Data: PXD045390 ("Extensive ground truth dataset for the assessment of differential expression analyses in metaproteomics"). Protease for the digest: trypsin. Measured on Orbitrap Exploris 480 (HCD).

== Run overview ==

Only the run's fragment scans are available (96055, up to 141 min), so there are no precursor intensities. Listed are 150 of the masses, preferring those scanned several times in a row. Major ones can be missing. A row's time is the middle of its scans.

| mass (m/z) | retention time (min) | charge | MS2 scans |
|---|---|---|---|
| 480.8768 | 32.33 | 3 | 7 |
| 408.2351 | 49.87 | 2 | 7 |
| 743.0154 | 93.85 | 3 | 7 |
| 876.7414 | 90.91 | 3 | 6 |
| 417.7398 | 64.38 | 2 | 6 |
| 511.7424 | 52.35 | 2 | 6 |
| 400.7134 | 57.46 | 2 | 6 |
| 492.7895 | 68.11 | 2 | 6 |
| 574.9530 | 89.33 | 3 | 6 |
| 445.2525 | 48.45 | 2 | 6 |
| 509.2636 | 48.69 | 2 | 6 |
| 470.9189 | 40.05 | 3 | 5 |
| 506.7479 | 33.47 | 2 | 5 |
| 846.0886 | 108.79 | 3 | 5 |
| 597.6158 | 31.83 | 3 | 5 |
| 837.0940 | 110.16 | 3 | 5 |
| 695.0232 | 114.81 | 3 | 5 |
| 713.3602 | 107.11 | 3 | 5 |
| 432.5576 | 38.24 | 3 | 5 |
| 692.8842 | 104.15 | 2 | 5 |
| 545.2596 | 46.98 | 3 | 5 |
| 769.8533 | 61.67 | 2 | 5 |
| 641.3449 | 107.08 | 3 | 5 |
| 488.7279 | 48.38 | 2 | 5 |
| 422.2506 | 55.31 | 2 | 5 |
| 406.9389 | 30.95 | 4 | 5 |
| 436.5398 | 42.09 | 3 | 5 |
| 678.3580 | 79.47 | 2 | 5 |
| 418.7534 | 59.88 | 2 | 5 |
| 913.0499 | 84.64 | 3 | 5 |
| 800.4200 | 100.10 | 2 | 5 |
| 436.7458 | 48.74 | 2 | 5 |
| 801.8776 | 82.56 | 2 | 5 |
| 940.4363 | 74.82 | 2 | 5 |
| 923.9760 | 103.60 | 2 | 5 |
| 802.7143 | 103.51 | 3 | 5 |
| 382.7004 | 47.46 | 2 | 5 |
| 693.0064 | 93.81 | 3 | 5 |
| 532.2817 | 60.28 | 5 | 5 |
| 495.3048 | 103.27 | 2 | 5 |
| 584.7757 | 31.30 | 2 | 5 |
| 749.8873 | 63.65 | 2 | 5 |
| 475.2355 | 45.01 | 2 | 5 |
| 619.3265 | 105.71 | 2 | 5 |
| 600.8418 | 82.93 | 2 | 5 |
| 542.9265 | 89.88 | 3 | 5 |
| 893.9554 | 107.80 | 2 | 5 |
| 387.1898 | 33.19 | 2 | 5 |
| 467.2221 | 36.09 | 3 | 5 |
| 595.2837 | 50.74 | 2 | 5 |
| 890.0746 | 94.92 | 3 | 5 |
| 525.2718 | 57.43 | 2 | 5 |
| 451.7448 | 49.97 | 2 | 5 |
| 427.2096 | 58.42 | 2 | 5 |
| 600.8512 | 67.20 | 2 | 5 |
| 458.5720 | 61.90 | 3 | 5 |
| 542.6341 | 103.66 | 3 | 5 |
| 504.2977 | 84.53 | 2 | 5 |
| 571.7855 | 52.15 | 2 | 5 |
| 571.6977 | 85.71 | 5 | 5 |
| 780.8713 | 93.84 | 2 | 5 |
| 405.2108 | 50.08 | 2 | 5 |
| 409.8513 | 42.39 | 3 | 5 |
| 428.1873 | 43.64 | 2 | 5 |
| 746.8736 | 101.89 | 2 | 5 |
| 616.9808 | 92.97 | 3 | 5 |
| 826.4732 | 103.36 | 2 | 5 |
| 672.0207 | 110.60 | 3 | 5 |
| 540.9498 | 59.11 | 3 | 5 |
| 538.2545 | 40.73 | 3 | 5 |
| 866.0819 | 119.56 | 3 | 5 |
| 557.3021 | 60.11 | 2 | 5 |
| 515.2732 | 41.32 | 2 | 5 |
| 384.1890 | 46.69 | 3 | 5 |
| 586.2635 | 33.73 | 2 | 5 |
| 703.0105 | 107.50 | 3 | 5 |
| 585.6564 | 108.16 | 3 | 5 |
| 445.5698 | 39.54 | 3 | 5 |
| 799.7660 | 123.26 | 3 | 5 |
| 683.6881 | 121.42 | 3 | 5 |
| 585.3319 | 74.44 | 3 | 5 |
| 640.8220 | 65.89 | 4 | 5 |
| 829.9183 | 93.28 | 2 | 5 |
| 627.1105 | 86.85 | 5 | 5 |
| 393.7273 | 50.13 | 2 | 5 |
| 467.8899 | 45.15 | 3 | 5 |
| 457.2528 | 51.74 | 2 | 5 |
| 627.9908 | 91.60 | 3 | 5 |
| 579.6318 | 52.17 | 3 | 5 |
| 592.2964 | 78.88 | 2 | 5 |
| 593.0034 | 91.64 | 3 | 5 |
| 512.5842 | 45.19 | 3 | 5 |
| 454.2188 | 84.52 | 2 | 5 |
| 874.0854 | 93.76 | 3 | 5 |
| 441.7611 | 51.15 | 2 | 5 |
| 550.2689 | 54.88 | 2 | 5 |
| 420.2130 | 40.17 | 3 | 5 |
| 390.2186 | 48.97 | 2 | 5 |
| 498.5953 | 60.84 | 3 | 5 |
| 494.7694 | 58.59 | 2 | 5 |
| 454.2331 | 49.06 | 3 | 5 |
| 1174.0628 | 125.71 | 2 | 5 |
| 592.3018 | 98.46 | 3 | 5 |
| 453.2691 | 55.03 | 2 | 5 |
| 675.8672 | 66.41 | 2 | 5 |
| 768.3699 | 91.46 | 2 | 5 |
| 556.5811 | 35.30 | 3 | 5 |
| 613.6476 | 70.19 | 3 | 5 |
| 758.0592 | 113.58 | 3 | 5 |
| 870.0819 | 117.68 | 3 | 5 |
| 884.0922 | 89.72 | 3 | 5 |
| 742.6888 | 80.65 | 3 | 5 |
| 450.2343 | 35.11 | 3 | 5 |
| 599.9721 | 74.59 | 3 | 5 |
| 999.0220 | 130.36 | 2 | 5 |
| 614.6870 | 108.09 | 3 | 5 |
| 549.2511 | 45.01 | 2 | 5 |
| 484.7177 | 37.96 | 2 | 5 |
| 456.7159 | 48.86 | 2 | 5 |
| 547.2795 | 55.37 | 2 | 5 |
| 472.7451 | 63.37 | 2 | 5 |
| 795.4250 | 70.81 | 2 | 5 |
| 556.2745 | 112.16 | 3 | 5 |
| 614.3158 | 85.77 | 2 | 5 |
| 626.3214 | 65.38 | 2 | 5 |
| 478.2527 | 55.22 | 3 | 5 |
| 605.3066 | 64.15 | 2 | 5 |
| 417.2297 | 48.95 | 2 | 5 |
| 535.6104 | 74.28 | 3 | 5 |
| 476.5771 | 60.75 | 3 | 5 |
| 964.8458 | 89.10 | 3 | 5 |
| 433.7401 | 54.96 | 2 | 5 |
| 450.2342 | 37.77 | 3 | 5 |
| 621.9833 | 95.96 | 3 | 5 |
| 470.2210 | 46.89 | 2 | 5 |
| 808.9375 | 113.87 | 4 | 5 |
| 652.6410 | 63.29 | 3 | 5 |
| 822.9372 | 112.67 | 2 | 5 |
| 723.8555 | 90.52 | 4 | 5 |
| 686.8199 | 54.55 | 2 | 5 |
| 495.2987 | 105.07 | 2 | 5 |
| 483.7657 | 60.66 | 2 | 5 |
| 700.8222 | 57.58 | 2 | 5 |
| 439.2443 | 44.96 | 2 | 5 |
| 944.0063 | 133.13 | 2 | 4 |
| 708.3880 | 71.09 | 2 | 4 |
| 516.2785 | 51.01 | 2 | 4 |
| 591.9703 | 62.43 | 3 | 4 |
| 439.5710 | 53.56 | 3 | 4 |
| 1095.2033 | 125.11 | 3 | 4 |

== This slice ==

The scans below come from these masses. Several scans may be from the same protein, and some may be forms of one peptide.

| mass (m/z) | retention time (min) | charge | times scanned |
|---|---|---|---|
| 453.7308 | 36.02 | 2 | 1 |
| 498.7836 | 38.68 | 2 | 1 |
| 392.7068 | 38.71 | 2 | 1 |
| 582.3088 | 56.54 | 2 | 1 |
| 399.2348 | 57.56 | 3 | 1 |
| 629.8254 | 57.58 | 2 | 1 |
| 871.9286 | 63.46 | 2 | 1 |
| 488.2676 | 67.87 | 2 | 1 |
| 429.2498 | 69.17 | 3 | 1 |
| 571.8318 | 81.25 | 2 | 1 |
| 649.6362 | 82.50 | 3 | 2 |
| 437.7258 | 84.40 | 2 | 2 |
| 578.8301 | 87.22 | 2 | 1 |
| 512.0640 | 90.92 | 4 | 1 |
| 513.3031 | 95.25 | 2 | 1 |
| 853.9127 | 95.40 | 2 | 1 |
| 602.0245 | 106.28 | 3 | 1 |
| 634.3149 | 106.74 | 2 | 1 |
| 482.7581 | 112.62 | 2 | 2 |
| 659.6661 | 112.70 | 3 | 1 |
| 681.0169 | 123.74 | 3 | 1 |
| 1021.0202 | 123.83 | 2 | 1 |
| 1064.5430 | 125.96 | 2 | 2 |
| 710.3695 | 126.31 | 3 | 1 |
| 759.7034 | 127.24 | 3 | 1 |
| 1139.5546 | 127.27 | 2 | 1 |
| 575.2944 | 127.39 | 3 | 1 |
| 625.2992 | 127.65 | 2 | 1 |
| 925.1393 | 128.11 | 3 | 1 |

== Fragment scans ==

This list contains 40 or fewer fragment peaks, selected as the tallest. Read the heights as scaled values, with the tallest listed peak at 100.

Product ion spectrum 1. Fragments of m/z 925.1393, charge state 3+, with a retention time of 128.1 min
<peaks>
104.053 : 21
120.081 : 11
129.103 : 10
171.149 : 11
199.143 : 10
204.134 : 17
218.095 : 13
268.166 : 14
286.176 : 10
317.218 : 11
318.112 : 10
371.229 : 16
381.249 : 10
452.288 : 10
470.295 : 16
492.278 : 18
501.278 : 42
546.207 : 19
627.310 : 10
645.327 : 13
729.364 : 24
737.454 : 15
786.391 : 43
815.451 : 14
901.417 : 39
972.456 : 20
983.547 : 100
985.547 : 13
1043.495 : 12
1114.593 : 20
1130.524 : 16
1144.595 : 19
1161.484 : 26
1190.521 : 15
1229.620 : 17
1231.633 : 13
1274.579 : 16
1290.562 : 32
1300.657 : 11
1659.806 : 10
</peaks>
Peptide: VVSIAPGIFETPMMADMPAEVQAALGK 0.90
From: Short-chain dehydrogenase/reductase family protein (pRL100300, Q1M7K4, Rhizobium johnstonii)
What each peak is: 204.134 is y2+; 317.218 is y3+; 815.451 is y8+; 983.547 is y10+; 492.278 is y10++; 1229.620 is y12+; 1300.657 is y13+; 199.143 is b2+; 286.176 is b3+; 470.295 is b5+; 737.454 is b8+; 1659.806 is b16+; 129.103 is y1-H2O+; 371.229 is y4-NH3+; 268.166 is b3-H2O+; 381.249 is b4-H2O+; 452.288 is b5-H2O+; 171.149 is a2+; 318.112 is int MAD; 546.207 is int PMMAD; 645.327 is int PGIFET; 104.053 is M immonium; 120.081 is F immonium
Probable co-eluting peptide: NMITGAAQMDGAILVC[+57.0215]SAADGPMPQTR (3+, m/z 926.09): 501.278 is y4+; 729.364 is y6+; 786.391 is y7+; 901.417 is y8+; 972.456 is y9+; 1043.495 is y10+; 1130.524 is y11+; 1274.579 is b13+

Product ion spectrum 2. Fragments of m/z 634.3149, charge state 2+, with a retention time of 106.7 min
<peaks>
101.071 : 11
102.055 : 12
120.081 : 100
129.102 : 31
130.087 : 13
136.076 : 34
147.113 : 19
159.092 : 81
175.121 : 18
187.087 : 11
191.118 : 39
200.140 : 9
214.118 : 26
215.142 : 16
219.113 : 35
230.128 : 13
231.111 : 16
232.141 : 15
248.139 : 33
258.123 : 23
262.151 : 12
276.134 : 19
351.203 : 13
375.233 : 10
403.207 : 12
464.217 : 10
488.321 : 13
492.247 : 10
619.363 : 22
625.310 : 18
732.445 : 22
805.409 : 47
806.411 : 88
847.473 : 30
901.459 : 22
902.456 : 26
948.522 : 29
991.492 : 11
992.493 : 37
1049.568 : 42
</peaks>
Peptide: QFWPDEIGFK as its M+1 isotope 0.75
From: Perosamine synthetase (RL0240, Q1MMS3, Rhizobium johnstonii), if the peptide is right
What each peak is: 147.113 is y1+; 351.203 is y3+; 805.409 is y7+; 403.207 is y7++; 991.492 is y8+; 276.134 is b2+; 129.102 is y1-H2O+; 130.087 is y1-NH3+; 258.123 is b2-H2O+; 101.071 is a1+; 248.139 is a2+; 102.055 is E immonium; 120.081 is F immonium; 159.092 is W immonium; 806.411 is y7+ 13C; 992.493 is y8+ 13C

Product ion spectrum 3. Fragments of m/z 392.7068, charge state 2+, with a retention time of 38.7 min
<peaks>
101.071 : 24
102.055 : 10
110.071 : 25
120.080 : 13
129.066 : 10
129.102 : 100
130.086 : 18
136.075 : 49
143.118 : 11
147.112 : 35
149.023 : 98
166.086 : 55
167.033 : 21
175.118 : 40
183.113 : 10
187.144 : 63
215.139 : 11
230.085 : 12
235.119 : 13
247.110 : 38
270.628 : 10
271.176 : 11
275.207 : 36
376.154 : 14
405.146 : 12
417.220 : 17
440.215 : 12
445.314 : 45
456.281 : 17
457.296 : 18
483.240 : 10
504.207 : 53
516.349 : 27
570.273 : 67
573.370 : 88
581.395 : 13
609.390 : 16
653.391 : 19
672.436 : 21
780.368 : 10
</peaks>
Peptide: TLSNHGR 0.15; else LTSHGNR 0.10
Different peptides fit this precursor.
From: Perosamine synthetase (RL0240, Q1MMS3, Rhizobium johnstonii), if the peptide is right
What each peak is, taking the likeliest candidate: 175.118 is y1+; 483.240 is y4+; 570.273 is y5+; 215.139 is b2+; 187.144 is a2+; 110.071 is H immonium

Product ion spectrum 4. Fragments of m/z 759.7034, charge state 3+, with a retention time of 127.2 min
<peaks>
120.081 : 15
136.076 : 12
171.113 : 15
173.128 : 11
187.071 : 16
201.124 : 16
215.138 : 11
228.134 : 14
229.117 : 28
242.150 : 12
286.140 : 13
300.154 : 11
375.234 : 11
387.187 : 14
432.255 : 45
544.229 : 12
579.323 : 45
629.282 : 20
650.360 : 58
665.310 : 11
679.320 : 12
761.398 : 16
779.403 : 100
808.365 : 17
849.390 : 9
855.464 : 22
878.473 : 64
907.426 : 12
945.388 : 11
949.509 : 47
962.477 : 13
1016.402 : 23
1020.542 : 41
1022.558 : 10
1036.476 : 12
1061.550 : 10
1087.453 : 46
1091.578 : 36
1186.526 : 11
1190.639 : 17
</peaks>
Peptide: ADVTDGEEGAAAVAAAVEAFGSLR 0.99
From: Short-chain dehydrogenase/reductase family protein (pRL100300, Q1M7K4, Rhizobium johnstonii)
What each peak is: 375.234 is y3+; 432.255 is y4+; 579.323 is y5+; 650.360 is y6+; 779.403 is y7+; 878.473 is y8+; 949.509 is y9+; 1020.542 is y10+; 1091.578 is y11+; 1190.639 is y12+; 187.071 is b2+; 286.140 is b3+; 387.187 is b4+; 945.388 is b10+; 1016.402 is b11+; 1087.453 is b12+; 1186.526 is b13+; 761.398 is y7-H2O+; 171.113 is int AV; 173.128 is int VT-CO; 201.124 is int VT; 229.117 is int VE; 242.150 is int AAV; 300.154 is int AVE; 120.081 is F immonium

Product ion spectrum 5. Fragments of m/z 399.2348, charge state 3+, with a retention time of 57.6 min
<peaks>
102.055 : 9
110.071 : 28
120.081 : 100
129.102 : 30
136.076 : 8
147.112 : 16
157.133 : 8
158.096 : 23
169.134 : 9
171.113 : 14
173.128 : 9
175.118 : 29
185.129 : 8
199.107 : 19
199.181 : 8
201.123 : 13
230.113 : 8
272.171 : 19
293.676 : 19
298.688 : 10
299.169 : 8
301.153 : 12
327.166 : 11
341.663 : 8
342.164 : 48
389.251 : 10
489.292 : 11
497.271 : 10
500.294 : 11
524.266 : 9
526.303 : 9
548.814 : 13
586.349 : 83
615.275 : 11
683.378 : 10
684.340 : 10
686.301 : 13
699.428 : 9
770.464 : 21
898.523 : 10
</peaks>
Peptide: VPTQAIPWKR 0.99
From: Uncharacterized protein (pRL80010, Q1M9J6, Rhizobium johnstonii)
What each peak is: 175.118 is y1+; 489.292 is y3+; 586.349 is y4+; 293.676 is y4++; 699.428 is y5+; 770.464 is y6+; 898.523 is y7+; 500.294 is y8++; 548.814 is y9++; 497.271 is b5+; 169.134 is a2+; 327.166 is int PTQ

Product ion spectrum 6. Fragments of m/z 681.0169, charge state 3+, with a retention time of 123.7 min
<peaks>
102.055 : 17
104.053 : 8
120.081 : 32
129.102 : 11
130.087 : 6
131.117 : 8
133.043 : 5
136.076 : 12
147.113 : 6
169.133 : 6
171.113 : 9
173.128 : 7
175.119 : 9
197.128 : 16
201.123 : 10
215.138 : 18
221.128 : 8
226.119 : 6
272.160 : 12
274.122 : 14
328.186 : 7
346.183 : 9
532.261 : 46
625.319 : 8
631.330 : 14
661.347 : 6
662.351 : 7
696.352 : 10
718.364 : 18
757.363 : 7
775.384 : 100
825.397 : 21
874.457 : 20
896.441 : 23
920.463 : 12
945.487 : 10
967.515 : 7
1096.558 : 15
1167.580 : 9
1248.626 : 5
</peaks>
Peptide: TGIPVIEDAAEAVGSVWNGR 0.98
From: Perosamine synthetase (RL0240, Q1MMS3, Rhizobium johnstonii)
What each peak is: 175.119 is y1+; 346.183 is y3+; 532.261 is y4+; 631.330 is y5+; 718.364 is y6+; 775.384 is y7+; 874.457 is y8+; 945.487 is y9+; 272.160 is b3+; 967.515 is b10+; 1096.558 is b11+; 1167.580 is b12+; 757.363 is y7-H2O+; 169.133 is int PV-CO; 171.113 is int GI; 197.128 is int PV; 625.319 is int PVIEDA; 102.055 is E immonium

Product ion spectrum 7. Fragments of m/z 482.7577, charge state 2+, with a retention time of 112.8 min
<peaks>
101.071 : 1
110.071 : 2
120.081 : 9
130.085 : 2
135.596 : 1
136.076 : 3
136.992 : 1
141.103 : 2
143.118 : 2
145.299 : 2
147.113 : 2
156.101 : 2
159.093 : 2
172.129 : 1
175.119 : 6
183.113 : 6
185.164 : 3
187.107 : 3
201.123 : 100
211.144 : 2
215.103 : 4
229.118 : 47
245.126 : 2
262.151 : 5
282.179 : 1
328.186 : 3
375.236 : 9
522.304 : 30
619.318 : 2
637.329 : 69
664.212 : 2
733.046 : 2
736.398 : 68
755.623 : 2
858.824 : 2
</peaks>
Peptide: DLVDFLSR 0.99
From: Uncharacterized protein (pRL80010, Q1M9J6, Rhizobium johnstonii)
What each peak is: 175.119 is y1+; 262.151 is y2+; 375.236 is y3+; 522.304 is y4+; 637.329 is y5+; 736.398 is y6+; 229.118 is b2+; 328.186 is b3+; 245.126 is y2-NH3+; 619.318 is y5-H2O+; 201.123 is a2+; 187.107 is int VD-CO; 215.103 is int VD; 120.081 is F immonium

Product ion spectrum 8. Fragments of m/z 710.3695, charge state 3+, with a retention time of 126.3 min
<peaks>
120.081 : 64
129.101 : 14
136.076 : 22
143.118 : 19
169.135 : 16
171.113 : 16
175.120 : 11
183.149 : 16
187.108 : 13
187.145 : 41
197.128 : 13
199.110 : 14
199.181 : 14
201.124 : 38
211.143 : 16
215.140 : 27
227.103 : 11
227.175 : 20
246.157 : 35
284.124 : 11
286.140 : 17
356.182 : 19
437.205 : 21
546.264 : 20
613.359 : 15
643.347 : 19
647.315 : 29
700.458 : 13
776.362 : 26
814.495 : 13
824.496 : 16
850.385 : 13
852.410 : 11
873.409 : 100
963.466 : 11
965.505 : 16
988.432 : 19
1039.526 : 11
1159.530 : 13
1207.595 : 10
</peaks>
Peptide: TILGLDPLFGLDPETGQDAR as its M+1 isotope 0.90
From: Transmembrane protein (RL4721, Q1MA36, Rhizobium johnstonii)
What each peak is: 175.120 is y1+; 246.157 is y2+; 546.264 is y5+; 647.315 is y6+; 776.362 is y7+; 873.409 is y8+; 437.205 is y8++; 988.432 is y9+; 215.140 is b2+; 613.359 is b6+; 197.128 is b2-H2O+; 187.145 is a2+; 143.118 is int LG-CO; 171.113 is int LG; 183.149 is int PL-CO; 199.110 is int PE-CO; 199.181 is int IL-CO; 211.143 is int PL; 227.103 is int PE; 227.175 is int IL; 286.140 is int GLD; 643.347 is int PLFGLD; 120.081 is F immonium

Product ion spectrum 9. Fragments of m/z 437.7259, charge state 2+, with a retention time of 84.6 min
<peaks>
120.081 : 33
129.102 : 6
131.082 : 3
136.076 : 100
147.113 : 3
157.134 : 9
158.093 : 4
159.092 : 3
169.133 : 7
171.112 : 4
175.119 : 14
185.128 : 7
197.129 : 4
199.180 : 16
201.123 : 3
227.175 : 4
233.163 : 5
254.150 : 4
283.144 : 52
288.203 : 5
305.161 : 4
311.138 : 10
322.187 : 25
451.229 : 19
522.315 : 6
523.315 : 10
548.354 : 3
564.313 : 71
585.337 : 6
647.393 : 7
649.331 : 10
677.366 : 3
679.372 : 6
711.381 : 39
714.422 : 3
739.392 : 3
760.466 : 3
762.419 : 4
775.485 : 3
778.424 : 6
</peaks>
Peptide: unidentified

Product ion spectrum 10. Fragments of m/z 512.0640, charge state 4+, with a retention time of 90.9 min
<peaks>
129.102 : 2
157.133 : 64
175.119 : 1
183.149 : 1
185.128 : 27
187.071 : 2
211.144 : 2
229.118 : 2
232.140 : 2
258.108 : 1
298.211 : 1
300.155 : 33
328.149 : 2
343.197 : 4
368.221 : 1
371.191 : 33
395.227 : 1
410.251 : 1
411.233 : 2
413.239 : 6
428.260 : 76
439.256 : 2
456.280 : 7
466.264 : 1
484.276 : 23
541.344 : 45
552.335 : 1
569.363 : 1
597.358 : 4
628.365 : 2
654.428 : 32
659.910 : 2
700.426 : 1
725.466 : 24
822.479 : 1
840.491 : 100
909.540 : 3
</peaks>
Peptide: LKDGTIVPLAKPLPLVDGAK 0.60
From: ATP-binding component of ABC transporter (pRL110367, Q1M619, Rhizobium johnstonii), if the peptide is right
What each peak is: 909.540 is y9+; 659.910 is y13++; 628.365 is b6+; 129.102 is y1-H2O+; 700.426 is y14-H2O++
Probable co-eluting peptide: AIDALIPVGR (2+, m/z 512.81): 175.119 is y1+; 185.128 is b2+; 232.140 is y2+; 300.155 is b3+; 371.191 is b4+; 428.260 is y4+; 484.276 is b5+; 541.344 is y5+; 597.358 is b6+; 654.428 is y6+; 725.466 is y7+; 840.491 is y8+

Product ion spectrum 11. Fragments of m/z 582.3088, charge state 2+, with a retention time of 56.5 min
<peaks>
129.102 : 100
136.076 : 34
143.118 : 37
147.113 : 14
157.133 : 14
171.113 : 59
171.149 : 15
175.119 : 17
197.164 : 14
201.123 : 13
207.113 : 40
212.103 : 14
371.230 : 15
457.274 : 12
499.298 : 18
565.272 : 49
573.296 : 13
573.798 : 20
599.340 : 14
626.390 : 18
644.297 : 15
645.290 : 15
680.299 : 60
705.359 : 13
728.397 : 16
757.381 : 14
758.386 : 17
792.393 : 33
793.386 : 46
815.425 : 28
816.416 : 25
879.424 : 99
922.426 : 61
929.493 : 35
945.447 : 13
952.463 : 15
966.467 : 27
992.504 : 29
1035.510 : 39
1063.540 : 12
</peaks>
Peptide: KLLEDFNER 0.65; else KLELDFNER 0.25
These differ by one swap of neighbours.
From: Uncharacterized protein (GAN75_10230, A0A139K310, Bacteroides thetaiotaomicron), if the peptide is right
What each peak is, taking the likeliest candidate: 175.119 is y1+; 565.272 is y4+; 680.299 is y5+; 922.426 is y7+; 1035.510 is y8+; 599.340 is b5+; 728.397 is b6-H2O+; 573.296 is prec-H2O++; 573.798 is prec-NH3++
Probable co-eluting peptide: VAISSTM[+15.9949]GPGVK (2+, m/z 581.81): 147.113 is y1+; 171.113 is b2+; 371.230 is b4+; 457.274 is y5+; 705.359 is y7+; 792.393 is y8+; 879.424 is y9+; 992.504 is y10+; 1063.540 is y11+

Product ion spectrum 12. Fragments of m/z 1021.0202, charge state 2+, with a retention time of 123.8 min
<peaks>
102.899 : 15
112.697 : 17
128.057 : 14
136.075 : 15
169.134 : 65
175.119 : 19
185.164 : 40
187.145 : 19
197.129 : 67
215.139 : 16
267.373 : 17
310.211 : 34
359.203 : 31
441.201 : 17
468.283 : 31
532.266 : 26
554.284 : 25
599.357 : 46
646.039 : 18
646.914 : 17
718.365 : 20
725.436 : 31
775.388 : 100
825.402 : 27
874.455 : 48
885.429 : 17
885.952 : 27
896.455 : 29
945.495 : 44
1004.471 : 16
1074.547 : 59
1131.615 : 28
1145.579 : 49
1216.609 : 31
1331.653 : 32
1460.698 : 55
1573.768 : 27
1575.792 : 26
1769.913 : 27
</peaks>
Same neutral mass as scan 6, in a different charge state and at about the same time. Recurring here: scan 6's y1+, y4+, y6+, y7+, y8+ and y9+.
Peptide: TGIPVIEDAAEAVGSVWNGR 0.99
From: Perosamine synthetase (RL0240, Q1MMS3, Rhizobium johnstonii)
What each peak is: 175.119 is y1+; 532.266 is y4+; 718.365 is y6+; 775.388 is y7+; 874.455 is y8+; 945.495 is y9+; 1074.547 is y10+; 1145.579 is y11+; 1216.609 is y12+; 1331.653 is y13+; 1460.698 is y14+; 1573.768 is y15+; 1769.913 is y17+; 468.283 is b5+; 169.134 is int PV-CO; 197.129 is int PV; 554.284 is int PVIED

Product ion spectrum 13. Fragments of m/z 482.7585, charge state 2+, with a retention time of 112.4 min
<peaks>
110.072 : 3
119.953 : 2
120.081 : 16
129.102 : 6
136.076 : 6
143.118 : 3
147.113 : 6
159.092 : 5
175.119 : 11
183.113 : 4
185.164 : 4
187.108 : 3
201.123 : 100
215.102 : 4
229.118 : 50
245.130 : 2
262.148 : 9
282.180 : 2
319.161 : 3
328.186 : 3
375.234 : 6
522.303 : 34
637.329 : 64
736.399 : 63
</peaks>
The same precursor as scan 7 and at about the same time. Shared peaks include scan 7's b2+, b3+, y1+, y2+, y3+, y4+, y5+ and y6+.
Peptide: DLVDFLSR 0.99
From: Uncharacterized protein (pRL80010, Q1M9J6, Rhizobium johnstonii)
What each peak is: 175.119 is y1+; 262.148 is y2+; 375.234 is y3+; 522.303 is y4+; 637.329 is y5+; 736.399 is y6+; 229.118 is b2+; 328.186 is b3+; 201.123 is a2+; 187.108 is int VD-CO; 215.102 is int VD; 120.081 is F immonium

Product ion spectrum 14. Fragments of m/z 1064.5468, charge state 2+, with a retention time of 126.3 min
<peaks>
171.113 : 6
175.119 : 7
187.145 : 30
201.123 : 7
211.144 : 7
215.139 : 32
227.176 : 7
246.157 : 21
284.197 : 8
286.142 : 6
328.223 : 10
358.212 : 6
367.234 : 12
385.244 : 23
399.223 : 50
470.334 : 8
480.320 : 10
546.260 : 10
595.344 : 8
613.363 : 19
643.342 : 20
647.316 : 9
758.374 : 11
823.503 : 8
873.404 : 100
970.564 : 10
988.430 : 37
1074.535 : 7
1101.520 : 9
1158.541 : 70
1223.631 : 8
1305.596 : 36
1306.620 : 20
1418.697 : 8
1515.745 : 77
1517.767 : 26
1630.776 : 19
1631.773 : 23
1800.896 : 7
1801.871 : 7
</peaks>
Peptide: TILGLDPLFGLDPETGQDAR 0.99
From: Transmembrane protein (RL4721, Q1MA36, Rhizobium johnstonii)
What each peak is: 175.119 is y1+; 246.157 is y2+; 546.260 is y5+; 647.316 is y6+; 873.404 is y8+; 988.430 is y9+; 1101.520 is y10+; 1158.541 is y11+; 1305.596 is y12+; 1418.697 is y13+; 1515.745 is y14+; 758.374 is y14++; 1630.776 is y15+; 1800.896 is y17+; 215.139 is b2+; 328.223 is b3+; 385.244 is b4+; 613.363 is b6+; 823.503 is b8+; 970.564 is b9+; 367.234 is b4-H2O+; 480.320 is b5-H2O+; 595.344 is b6-H2O+; 187.145 is a2+; 171.113 is int LG; 211.144 is int PL; 227.176 is int IL; 284.197 is int ILG; 286.142 is int GLD; 358.212 is int PLF; 399.223 is int LGLD; 643.342 is int PLFGLD; 1631.773 is y15+ 13C

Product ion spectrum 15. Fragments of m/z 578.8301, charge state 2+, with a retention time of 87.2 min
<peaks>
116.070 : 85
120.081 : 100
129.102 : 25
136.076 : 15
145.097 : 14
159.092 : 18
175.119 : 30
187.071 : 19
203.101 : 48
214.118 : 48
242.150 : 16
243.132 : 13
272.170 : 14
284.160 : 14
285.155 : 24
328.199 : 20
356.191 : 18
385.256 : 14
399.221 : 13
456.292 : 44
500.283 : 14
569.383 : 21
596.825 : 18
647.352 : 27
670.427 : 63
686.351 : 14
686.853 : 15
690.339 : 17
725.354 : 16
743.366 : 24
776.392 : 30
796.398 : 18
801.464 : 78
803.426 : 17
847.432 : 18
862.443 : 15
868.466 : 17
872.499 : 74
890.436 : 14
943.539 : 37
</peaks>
Peptide: GGVAAMTLPIAR 0.99
From: Short-chain dehydrogenase/reductase family protein (pRL100300, Q1M7K4, Rhizobium johnstonii)
What each peak is: 175.119 is y1+; 456.292 is y4+; 670.427 is y6+; 801.464 is y7+; 872.499 is y8+; 943.539 is y9+; 214.118 is b3+; 285.155 is b4+; 356.191 is b5+; 328.199 is a5+; 242.150 is int VAA

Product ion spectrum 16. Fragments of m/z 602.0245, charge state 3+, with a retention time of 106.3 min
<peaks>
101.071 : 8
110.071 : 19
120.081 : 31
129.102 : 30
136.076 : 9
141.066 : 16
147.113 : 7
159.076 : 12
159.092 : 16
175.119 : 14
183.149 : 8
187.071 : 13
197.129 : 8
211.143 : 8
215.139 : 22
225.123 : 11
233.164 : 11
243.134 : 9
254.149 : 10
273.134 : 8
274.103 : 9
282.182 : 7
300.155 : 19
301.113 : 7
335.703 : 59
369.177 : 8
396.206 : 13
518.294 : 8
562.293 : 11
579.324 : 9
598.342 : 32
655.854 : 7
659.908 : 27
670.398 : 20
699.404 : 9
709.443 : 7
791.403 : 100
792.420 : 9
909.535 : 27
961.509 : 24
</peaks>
Peptide: DGTIVPLAKPLPLVDGAK 0.90
From: ATP-binding component of ABC transporter (pRL110367, Q1M619, Rhizobium johnstonii)
What each peak is: 147.113 is y1+; 699.404 is y7+; 909.535 is y9+; 659.908 is y13++; 709.443 is y14++; 274.103 is b3+; 129.102 is y1-H2O+; 369.177 is b4-H2O+
Probable co-eluting peptide: ELGLPDSFIGR (2+, m/z 602.32): 175.119 is y1+; 243.134 is b2+; 300.155 is b3+; 579.324 is y5+; 791.403 is y7+; 961.509 is y9+

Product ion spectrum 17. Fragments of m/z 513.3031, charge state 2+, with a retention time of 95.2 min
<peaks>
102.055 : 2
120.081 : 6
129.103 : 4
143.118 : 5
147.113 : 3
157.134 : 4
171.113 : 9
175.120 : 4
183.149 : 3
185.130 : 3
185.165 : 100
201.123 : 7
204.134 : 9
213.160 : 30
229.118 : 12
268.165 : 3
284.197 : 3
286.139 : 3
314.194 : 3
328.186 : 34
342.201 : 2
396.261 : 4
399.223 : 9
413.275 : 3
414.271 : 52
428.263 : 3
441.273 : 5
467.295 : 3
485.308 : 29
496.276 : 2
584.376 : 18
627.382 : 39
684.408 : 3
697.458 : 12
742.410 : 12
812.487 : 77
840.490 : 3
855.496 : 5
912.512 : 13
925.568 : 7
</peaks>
Peptide: LGLDPLLER 0.99
From: ATP-binding component of ABC transporter (pRL110367, Q1M619, Rhizobium johnstonii)
What each peak is: 175.120 is y1+; 627.382 is y5+; 314.194 is y5++; 742.410 is y6+; 855.496 is y7+; 912.512 is y8+; 171.113 is b2+; 284.197 is b3+; 399.223 is b4+; 496.276 is b5+; 143.118 is a2+; 102.055 is E immonium
Probable co-eluting peptide: VIDLVAPLGK (2+, m/z 512.82): 147.113 is y1+; 204.134 is y2+; 213.160 is b2+; 328.186 is b3+; 414.271 is y4+; 441.273 is b4+; 485.308 is y5+; 584.376 is y6+; 697.458 is y7+; 812.487 is y8+; 925.568 is y9+

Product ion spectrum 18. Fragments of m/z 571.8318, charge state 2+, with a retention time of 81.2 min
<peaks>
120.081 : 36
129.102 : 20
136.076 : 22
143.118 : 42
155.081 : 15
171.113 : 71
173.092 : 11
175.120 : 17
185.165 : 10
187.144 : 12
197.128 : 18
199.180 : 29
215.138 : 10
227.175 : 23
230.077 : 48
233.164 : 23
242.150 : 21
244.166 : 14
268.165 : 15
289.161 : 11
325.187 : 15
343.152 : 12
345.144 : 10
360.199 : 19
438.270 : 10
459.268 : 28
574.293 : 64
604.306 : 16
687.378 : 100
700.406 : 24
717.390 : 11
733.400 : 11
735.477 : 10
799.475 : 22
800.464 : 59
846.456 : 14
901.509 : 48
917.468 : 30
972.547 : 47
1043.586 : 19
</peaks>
Peptide: VAATLLDVAGGR 0.99
From: Perosamine synthetase (RL0240, Q1MMS3, Rhizobium johnstonii)
What each peak is: 175.120 is y1+; 289.161 is y3+; 360.199 is y4+; 459.268 is y5+; 574.293 is y6+; 687.378 is y7+; 800.464 is y8+; 901.509 is y9+; 972.547 is y10+; 1043.586 is y11+; 171.113 is b2+; 242.150 is b3+; 325.187 is b4-H2O+; 438.270 is b5-H2O+; 143.118 is a2+; 155.081 is int AT-H2O; 173.092 is int AT; 187.144 is int TL-CO; 197.128 is int TL-H2O; 199.180 is int LL-CO; 215.138 is int TL; 227.175 is int LL

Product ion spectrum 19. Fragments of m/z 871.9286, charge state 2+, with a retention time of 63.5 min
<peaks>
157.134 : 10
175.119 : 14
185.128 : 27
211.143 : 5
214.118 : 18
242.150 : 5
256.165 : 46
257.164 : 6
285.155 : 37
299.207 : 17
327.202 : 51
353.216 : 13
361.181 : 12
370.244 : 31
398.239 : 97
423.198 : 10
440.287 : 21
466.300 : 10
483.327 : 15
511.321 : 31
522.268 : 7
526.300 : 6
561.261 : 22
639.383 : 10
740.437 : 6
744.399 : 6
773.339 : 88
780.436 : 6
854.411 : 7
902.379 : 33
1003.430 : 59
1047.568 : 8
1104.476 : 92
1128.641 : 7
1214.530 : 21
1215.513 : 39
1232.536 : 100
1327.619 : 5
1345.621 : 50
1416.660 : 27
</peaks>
Peptide: LAAAAIQTTEPDAEGER 0.99
From: Short-chain dehydrogenase/reductase family protein (pRL100300, Q1M7K4, Rhizobium johnstonii)
What each peak is: 175.119 is y1+; 361.181 is y3+; 561.261 is y5+; 773.339 is y7+; 902.379 is y8+; 1003.430 is y9+; 1104.476 is y10+; 1232.536 is y11+; 1345.621 is y12+; 1416.660 is y13+; 185.128 is b2+; 256.165 is b3+; 327.202 is b4+; 398.239 is b5+; 511.321 is b6+; 639.383 is b7+; 1214.530 is y11-H2O+; 1215.513 is y11-NH3+; 1327.619 is y12-H2O+; 157.134 is a2+; 299.207 is a4+; 370.244 is a5+; 483.327 is a6+; 214.118 is int AAA; 242.150 is int IQ; 285.155 is int AAAA

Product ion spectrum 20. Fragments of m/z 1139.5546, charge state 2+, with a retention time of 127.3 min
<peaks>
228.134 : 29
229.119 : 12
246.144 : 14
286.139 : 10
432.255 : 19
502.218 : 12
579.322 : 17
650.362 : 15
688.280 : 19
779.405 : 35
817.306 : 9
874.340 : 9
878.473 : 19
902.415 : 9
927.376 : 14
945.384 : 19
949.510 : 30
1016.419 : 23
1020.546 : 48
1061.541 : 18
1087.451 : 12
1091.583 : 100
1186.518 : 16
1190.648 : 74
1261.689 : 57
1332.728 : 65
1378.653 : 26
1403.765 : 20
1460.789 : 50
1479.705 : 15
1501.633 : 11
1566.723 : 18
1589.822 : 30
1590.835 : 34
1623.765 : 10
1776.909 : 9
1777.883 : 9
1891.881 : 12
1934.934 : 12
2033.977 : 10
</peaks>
Peptide: ADVTDGEEGAAAVAAAVEAFGSLR as its M+1 isotope 0.99
From: Short-chain dehydrogenase/reductase family protein (pRL100300, Q1M7K4, Rhizobium johnstonii)
What each peak is: 432.255 is y4+; 579.322 is y5+; 650.362 is y6+; 779.405 is y7+; 878.473 is y8+; 949.510 is y9+; 1020.546 is y10+; 1091.583 is y11+; 1190.648 is y12+; 1261.689 is y13+; 1332.728 is y14+; 1403.765 is y15+; 1460.789 is y16+; 1589.822 is y17+; 286.139 is b3+; 502.218 is b5+; 688.280 is b7+; 874.340 is b9+; 945.384 is b10+; 1016.419 is b11+; 1087.451 is b12+; 1186.518 is b13+; 927.376 is b10-H2O+; 229.119 is int VE; 1590.835 is y17+ 13C

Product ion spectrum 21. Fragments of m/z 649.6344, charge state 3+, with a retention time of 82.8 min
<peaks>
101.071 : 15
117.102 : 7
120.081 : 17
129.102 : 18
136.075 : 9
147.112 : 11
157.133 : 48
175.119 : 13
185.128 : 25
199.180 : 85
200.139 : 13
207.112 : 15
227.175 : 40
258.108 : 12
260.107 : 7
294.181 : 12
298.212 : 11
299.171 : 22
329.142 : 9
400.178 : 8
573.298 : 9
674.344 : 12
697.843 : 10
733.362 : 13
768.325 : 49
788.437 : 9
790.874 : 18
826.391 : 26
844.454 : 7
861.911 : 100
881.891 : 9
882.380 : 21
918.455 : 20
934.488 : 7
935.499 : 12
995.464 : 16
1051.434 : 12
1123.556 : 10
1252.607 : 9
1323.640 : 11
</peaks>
Peptide: AINLPSYHDMSEADIDR 0.90
From: Perosamine synthetase (RL0240, Q1MMS3, Rhizobium johnstonii)
What each peak is: 175.119 is y1+; 1051.434 is y9+; 768.325 is y13++; 881.891 is y15++; 185.128 is b2+; 299.171 is b3+; 157.133 is a2+; 136.075 is Y immonium
Probable co-eluting peptide: LLAADAAAEKLDQTDEFK (3+, m/z 650.33): 147.112 is y1+; 227.175 is b2+; 294.181 is y2+; 298.212 is b3+; 882.380 is y7+; 995.464 is y8+; 1123.556 is y9+; 1252.607 is y10+; 1323.640 is y11+

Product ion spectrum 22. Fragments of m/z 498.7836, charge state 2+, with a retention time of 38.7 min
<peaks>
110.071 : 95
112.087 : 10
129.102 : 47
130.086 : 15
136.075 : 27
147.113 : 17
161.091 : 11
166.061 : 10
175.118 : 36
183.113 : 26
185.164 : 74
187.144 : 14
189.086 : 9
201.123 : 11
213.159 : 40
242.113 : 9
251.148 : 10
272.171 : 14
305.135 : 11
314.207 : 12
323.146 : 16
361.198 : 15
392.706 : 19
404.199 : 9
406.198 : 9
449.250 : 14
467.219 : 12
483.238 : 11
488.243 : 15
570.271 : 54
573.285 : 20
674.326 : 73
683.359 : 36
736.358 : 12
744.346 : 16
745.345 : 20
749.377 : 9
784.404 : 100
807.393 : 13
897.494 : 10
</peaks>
Peptide: VLTLSNHGR 0.99
From: Perosamine synthetase (RL0240, Q1MMS3, Rhizobium johnstonii)
What each peak is: 175.118 is y1+; 483.238 is y4+; 570.271 is y5+; 683.359 is y6+; 784.404 is y7+; 392.706 is y7++; 897.494 is y8+; 449.250 is y8++; 213.159 is b2+; 314.207 is b3+; 185.164 is a2+; 183.113 is int LS-H2O; 201.123 is int LS; 110.071 is H immonium; 112.087 is R-NH3 immonium

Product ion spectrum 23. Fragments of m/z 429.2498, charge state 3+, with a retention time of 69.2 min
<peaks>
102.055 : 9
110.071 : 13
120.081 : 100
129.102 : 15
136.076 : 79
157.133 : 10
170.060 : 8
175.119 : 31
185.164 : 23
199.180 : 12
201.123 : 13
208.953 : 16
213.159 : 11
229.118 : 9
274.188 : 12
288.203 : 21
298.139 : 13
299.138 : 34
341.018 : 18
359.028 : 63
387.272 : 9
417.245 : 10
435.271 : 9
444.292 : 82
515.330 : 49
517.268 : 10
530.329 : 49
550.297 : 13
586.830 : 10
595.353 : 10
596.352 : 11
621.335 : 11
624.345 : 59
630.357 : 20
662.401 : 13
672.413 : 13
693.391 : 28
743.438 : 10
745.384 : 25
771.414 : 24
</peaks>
Peptide: LGRPAEFAGLVR 0.99
From: Short-chain dehydrogenase/reductase family protein (pRL100300, Q1M7K4, Rhizobium johnstonii)
What each peak is: 175.119 is y1+; 274.188 is y2+; 387.272 is y3+; 444.292 is y4+; 515.330 is y5+; 662.401 is y6+; 586.830 is y11++; 624.345 is b6+; 771.414 is b7+; 596.352 is a6+; 298.139 is int PAE; 102.055 is E immonium; 120.081 is F immonium
Probable co-eluting peptide: AGGKPLAAADFLR (3+, m/z 429.58): 288.203 is y2+; 435.271 is y3+; 550.297 is y4+; 595.353 is b7+; 621.335 is y5+

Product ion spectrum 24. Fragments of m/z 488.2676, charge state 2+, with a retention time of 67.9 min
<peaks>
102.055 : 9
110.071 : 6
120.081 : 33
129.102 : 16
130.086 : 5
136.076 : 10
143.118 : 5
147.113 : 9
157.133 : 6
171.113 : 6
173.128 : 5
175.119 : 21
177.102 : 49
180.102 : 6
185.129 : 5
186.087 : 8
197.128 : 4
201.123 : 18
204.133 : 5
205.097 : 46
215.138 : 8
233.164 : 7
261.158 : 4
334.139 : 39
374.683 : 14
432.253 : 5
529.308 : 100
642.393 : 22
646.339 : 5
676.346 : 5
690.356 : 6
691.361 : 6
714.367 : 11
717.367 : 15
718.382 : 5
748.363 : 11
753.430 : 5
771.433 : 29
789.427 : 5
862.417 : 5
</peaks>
Peptide: EFGLGISPR 0.30
From: Uncharacterized protein (GAN93_18925, A0A7J5JEI5, Bacteroides thetaiotaomicron), if the peptide is right
What each peak is: 175.119 is y1+; 529.308 is y5+; 642.393 is y6+; 334.139 is b3+; 102.055 is a1+; 120.081 is F immonium

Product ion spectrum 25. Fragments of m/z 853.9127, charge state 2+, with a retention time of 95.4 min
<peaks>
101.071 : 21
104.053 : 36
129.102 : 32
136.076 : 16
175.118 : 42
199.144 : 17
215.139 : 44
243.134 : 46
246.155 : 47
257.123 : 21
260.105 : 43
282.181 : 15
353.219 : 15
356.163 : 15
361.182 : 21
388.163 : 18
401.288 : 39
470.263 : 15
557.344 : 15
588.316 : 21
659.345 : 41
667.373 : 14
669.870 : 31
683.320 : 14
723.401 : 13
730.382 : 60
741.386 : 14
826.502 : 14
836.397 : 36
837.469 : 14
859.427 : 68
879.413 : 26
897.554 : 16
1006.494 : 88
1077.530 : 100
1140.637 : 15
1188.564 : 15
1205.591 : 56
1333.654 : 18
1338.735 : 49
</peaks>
Peptide: EIMQQAFEAANIDAR 0.99
From: Perosamine synthetase (RL0240, Q1MMS3, Rhizobium johnstonii)
What each peak is: 175.118 is y1+; 246.155 is y2+; 361.182 is y3+; 659.345 is y6+; 730.382 is y7+; 859.427 is y8+; 1006.494 is y9+; 1077.530 is y10+; 1205.591 is y11+; 1333.654 is y12+; 243.134 is b2+; 1188.564 is y11-NH3+; 356.163 is b3-H2O+; 683.320 is b6-H2O+; 215.139 is a2+; 257.123 is int QQ; 260.105 is int MQ; 388.163 is int MQQ; 101.071 is Q immonium; 104.053 is M immonium

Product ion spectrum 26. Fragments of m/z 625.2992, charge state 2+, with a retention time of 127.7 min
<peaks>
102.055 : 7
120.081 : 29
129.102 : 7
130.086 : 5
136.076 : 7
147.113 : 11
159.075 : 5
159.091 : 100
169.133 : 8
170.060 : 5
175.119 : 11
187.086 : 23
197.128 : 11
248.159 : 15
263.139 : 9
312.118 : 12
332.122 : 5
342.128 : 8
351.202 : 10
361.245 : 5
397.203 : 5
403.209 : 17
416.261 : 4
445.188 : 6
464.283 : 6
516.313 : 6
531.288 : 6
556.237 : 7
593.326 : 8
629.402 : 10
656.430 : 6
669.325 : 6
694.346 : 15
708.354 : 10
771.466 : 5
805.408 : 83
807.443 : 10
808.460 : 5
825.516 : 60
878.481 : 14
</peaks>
Peptide: [-17.0265]-QFWPDEIGFK 0.99
From: Perosamine synthetase (RL0240, Q1MMS3, Rhizobium johnstonii)
What each peak is: 147.113 is y1+; 351.202 is y3+; 464.283 is y4+; 593.326 is y5+; 708.354 is y6+; 805.408 is y7+; 403.209 is y7++; 445.188 is b3+; 129.102 is y1-H2O+; 130.086 is y1-NH3+; 342.128 is int PDE; 102.055 is E immonium; 120.081 is F immonium; 159.091 is W immonium

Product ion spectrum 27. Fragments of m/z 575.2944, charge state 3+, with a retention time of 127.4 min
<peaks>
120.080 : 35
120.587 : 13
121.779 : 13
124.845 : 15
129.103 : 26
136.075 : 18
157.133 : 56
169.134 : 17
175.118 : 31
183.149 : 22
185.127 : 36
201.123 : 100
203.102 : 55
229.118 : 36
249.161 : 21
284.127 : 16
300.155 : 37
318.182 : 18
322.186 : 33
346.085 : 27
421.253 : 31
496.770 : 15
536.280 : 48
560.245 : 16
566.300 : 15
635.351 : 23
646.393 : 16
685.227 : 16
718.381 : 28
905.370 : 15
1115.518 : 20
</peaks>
Peptide: no confident match

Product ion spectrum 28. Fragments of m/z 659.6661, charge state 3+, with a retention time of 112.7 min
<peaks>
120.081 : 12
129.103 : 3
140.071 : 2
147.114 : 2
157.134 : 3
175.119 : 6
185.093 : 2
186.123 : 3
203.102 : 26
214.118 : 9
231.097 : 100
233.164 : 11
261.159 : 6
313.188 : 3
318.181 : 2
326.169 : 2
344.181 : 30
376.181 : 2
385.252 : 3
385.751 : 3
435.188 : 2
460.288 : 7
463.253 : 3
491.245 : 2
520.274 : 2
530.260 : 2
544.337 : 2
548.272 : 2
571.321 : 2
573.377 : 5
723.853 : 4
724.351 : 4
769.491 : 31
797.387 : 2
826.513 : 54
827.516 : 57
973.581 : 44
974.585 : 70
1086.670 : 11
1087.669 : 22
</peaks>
Peptide: VNVAFPAQYLHVFDGDGK 0.90
From: ATP-binding component of ABC transporter (pRL110367, Q1M619, Rhizobium johnstonii)
What each peak is: 147.114 is y1+; 376.181 is y4+; 723.853 is y13++; 797.387 is y14++; 214.118 is b2+; 313.188 is b3+; 129.103 is y1-H2O+; 186.123 is a2+; 120.081 is F immonium; 724.351 is y13++ 13C
Probable co-eluting peptide: TEIFGPVLSVVR (2+, m/z 658.88): 175.119 is y1+; 231.097 is b2+; 344.181 is b3+; 460.288 is y4+; 491.245 is b4+; 548.272 is b5+; 769.491 is y7+; 826.513 is y8+; 973.581 is y9+; 1086.670 is y10+

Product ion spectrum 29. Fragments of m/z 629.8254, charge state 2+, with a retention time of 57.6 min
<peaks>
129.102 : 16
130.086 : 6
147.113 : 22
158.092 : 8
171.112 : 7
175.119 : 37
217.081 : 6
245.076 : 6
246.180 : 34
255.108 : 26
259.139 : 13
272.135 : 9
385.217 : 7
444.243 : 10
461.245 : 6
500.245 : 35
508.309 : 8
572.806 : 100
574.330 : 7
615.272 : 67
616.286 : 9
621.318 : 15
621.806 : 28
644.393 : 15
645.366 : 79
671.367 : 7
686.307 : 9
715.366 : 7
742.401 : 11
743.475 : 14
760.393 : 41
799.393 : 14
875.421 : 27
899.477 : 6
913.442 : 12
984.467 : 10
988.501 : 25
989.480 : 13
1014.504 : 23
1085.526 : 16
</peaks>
Peptide: GLVSC[+57.0215]AGVAPAEK 0.90
From: Short-chain dehydrogenase/reductase family protein (pRL100300, Q1M7K4, Rhizobium johnstonii)
What each peak is: 147.113 is y1+; 444.243 is y4+; 671.367 is y7+; 742.401 is y8+; 989.480 is y10+; 171.112 is b2+; 129.102 is y1-H2O+; 130.086 is y1-NH3+; 621.318 is prec-NH3++
Probable co-eluting peptide: DRIDDALNATR (2+, m/z 630.32): 175.119 is y1+; 272.135 is b2+; 385.217 is b3+; 461.245 is y4+; 500.245 is b4+; 574.330 is y5+; 615.272 is b5+; 645.366 is y6+; 686.307 is b6+; 760.393 is y7+; 799.393 is b7+; 875.421 is y8+; 984.467 is b9+; 988.501 is y9+

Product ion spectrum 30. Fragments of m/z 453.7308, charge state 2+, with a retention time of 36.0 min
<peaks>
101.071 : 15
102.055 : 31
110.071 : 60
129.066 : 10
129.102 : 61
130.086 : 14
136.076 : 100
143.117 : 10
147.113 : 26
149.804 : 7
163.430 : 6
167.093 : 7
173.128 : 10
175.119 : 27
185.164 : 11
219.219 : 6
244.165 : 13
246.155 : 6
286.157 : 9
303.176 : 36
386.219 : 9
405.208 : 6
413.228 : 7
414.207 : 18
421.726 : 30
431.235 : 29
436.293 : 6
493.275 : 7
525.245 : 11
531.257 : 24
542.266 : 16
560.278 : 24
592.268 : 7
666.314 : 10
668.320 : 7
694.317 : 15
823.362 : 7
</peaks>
Peptide: no peptide assigned

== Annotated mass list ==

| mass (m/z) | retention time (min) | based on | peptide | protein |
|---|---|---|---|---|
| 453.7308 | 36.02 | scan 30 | unknown | - |
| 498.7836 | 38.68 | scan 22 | VLTLSNHGR | Perosamine synthetase (Q1MMS3) |
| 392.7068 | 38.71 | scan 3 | TLSNHGR (only a guess) | Perosamine synthetase (Q1MMS3), if the peptide is right |
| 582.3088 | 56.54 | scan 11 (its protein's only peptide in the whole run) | KLLEDFNER (uncertain) | Uncharacterized protein (A0A139K310), if the peptide is right (rests on one peptide) |
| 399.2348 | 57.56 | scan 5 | VPTQAIPWKR | Uncharacterized protein (Q1M9J6) |
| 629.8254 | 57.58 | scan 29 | GLVSC[+57.0215]AGVAPAEK | Short-chain dehydrogenase/reductase family protein (Q1M7K4) |
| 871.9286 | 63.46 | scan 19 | LAAAAIQTTEPDAEGER | Short-chain dehydrogenase/reductase family protein (Q1M7K4) |
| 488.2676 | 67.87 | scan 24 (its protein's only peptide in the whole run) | EFGLGISPR (only a guess) | Uncharacterized protein (A0A7J5JEI5), if the peptide is right (rests on one peptide) |
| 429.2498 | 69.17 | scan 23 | LGRPAEFAGLVR | Short-chain dehydrogenase/reductase family protein (Q1M7K4) |
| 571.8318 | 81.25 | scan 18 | VAATLLDVAGGR | Perosamine synthetase (Q1MMS3) |
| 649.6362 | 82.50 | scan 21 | AINLPSYHDMSEADIDR | Perosamine synthetase (Q1MMS3) |
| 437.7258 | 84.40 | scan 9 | unknown | - |
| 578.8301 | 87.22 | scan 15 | GGVAAMTLPIAR | Short-chain dehydrogenase/reductase family protein (Q1M7K4) |
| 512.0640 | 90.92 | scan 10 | LKDGTIVPLAKPLPLVDGAK (uncertain) | ATP-binding component of ABC transporter (Q1M619), if the peptide is right |
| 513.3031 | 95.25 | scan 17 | LGLDPLLER | ATP-binding component of ABC transporter (Q1M619) |
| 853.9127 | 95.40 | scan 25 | EIMQQAFEAANIDAR | Perosamine synthetase (Q1MMS3) |
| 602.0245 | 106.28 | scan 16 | DGTIVPLAKPLPLVDGAK | ATP-binding component of ABC transporter (Q1M619) |
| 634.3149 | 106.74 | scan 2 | QFWPDEIGFK as its M+1 isotope (uncertain) | Perosamine synthetase (Q1MMS3), if the peptide is right |
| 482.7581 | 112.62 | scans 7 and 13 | DLVDFLSR | Uncharacterized protein (Q1M9J6) |
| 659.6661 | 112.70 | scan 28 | VNVAFPAQYLHVFDGDGK | ATP-binding component of ABC transporter (Q1M619) |
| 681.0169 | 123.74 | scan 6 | TGIPVIEDAAEAVGSVWNGR | Perosamine synthetase (Q1MMS3) |
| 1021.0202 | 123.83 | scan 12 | TGIPVIEDAAEAVGSVWNGR | Perosamine synthetase (Q1MMS3) |
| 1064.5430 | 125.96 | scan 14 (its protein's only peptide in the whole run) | TILGLDPLFGLDPETGQDAR | Transmembrane protein (Q1MA36) (rests on one peptide) |
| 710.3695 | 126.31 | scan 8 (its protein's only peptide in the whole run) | TILGLDPLFGLDPETGQDAR as its M+1 isotope | Transmembrane protein (Q1MA36) (rests on one peptide) |
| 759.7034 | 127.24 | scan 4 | ADVTDGEEGAAAVAAAVEAFGSLR | Short-chain dehydrogenase/reductase family protein (Q1M7K4) |
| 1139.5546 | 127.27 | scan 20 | ADVTDGEEGAAAVAAAVEAFGSLR as its M+1 isotope | Short-chain dehydrogenase/reductase family protein (Q1M7K4) |
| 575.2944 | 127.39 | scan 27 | unknown | - |
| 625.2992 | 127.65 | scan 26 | [-17.0265]-QFWPDEIGFK | Perosamine synthetase (Q1MMS3) |
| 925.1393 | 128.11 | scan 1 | VVSIAPGIFETPMMADMPAEVQAALGK | Short-chain dehydrogenase/reductase family protein (Q1M7K4) |

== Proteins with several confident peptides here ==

- Scans 1, 4, 15, 19, 20, 23 and 29: 6 peptides of Short-chain dehydrogenase/reductase family protein (pRL100300, Q1M7K4, Rhizobium johnstonii). These scans cover residues 58-94, 124-140, 166-177, 186-212 and 220-231 of its 255 residues.
- Scans 5, 7 and 13: 2 peptides of Uncharacterized protein (pRL80010, Q1M9J6, Rhizobium johnstonii). These scans cover residues 76-93 of its 97 residues.
- Scans 6, 12, 18, 21, 22, 25 and 26: 6 peptides of Perosamine synthetase (RL0240, Q1MMS3, Rhizobium johnstonii). These scans cover residues 148-167, 205-213, 220-229, 300-314 and 342-370 of its 382 residues. Scans 2 and 3 may belong here too.
- Scans 16, 17 and 28: 3 peptides of ATP-binding component of ABC transporter (pRL110367, Q1M619, Rhizobium johnstonii). These scans cover residues 121-129, 255-272 and 332-349 of its 352 residues. Scan 10 may belong here too.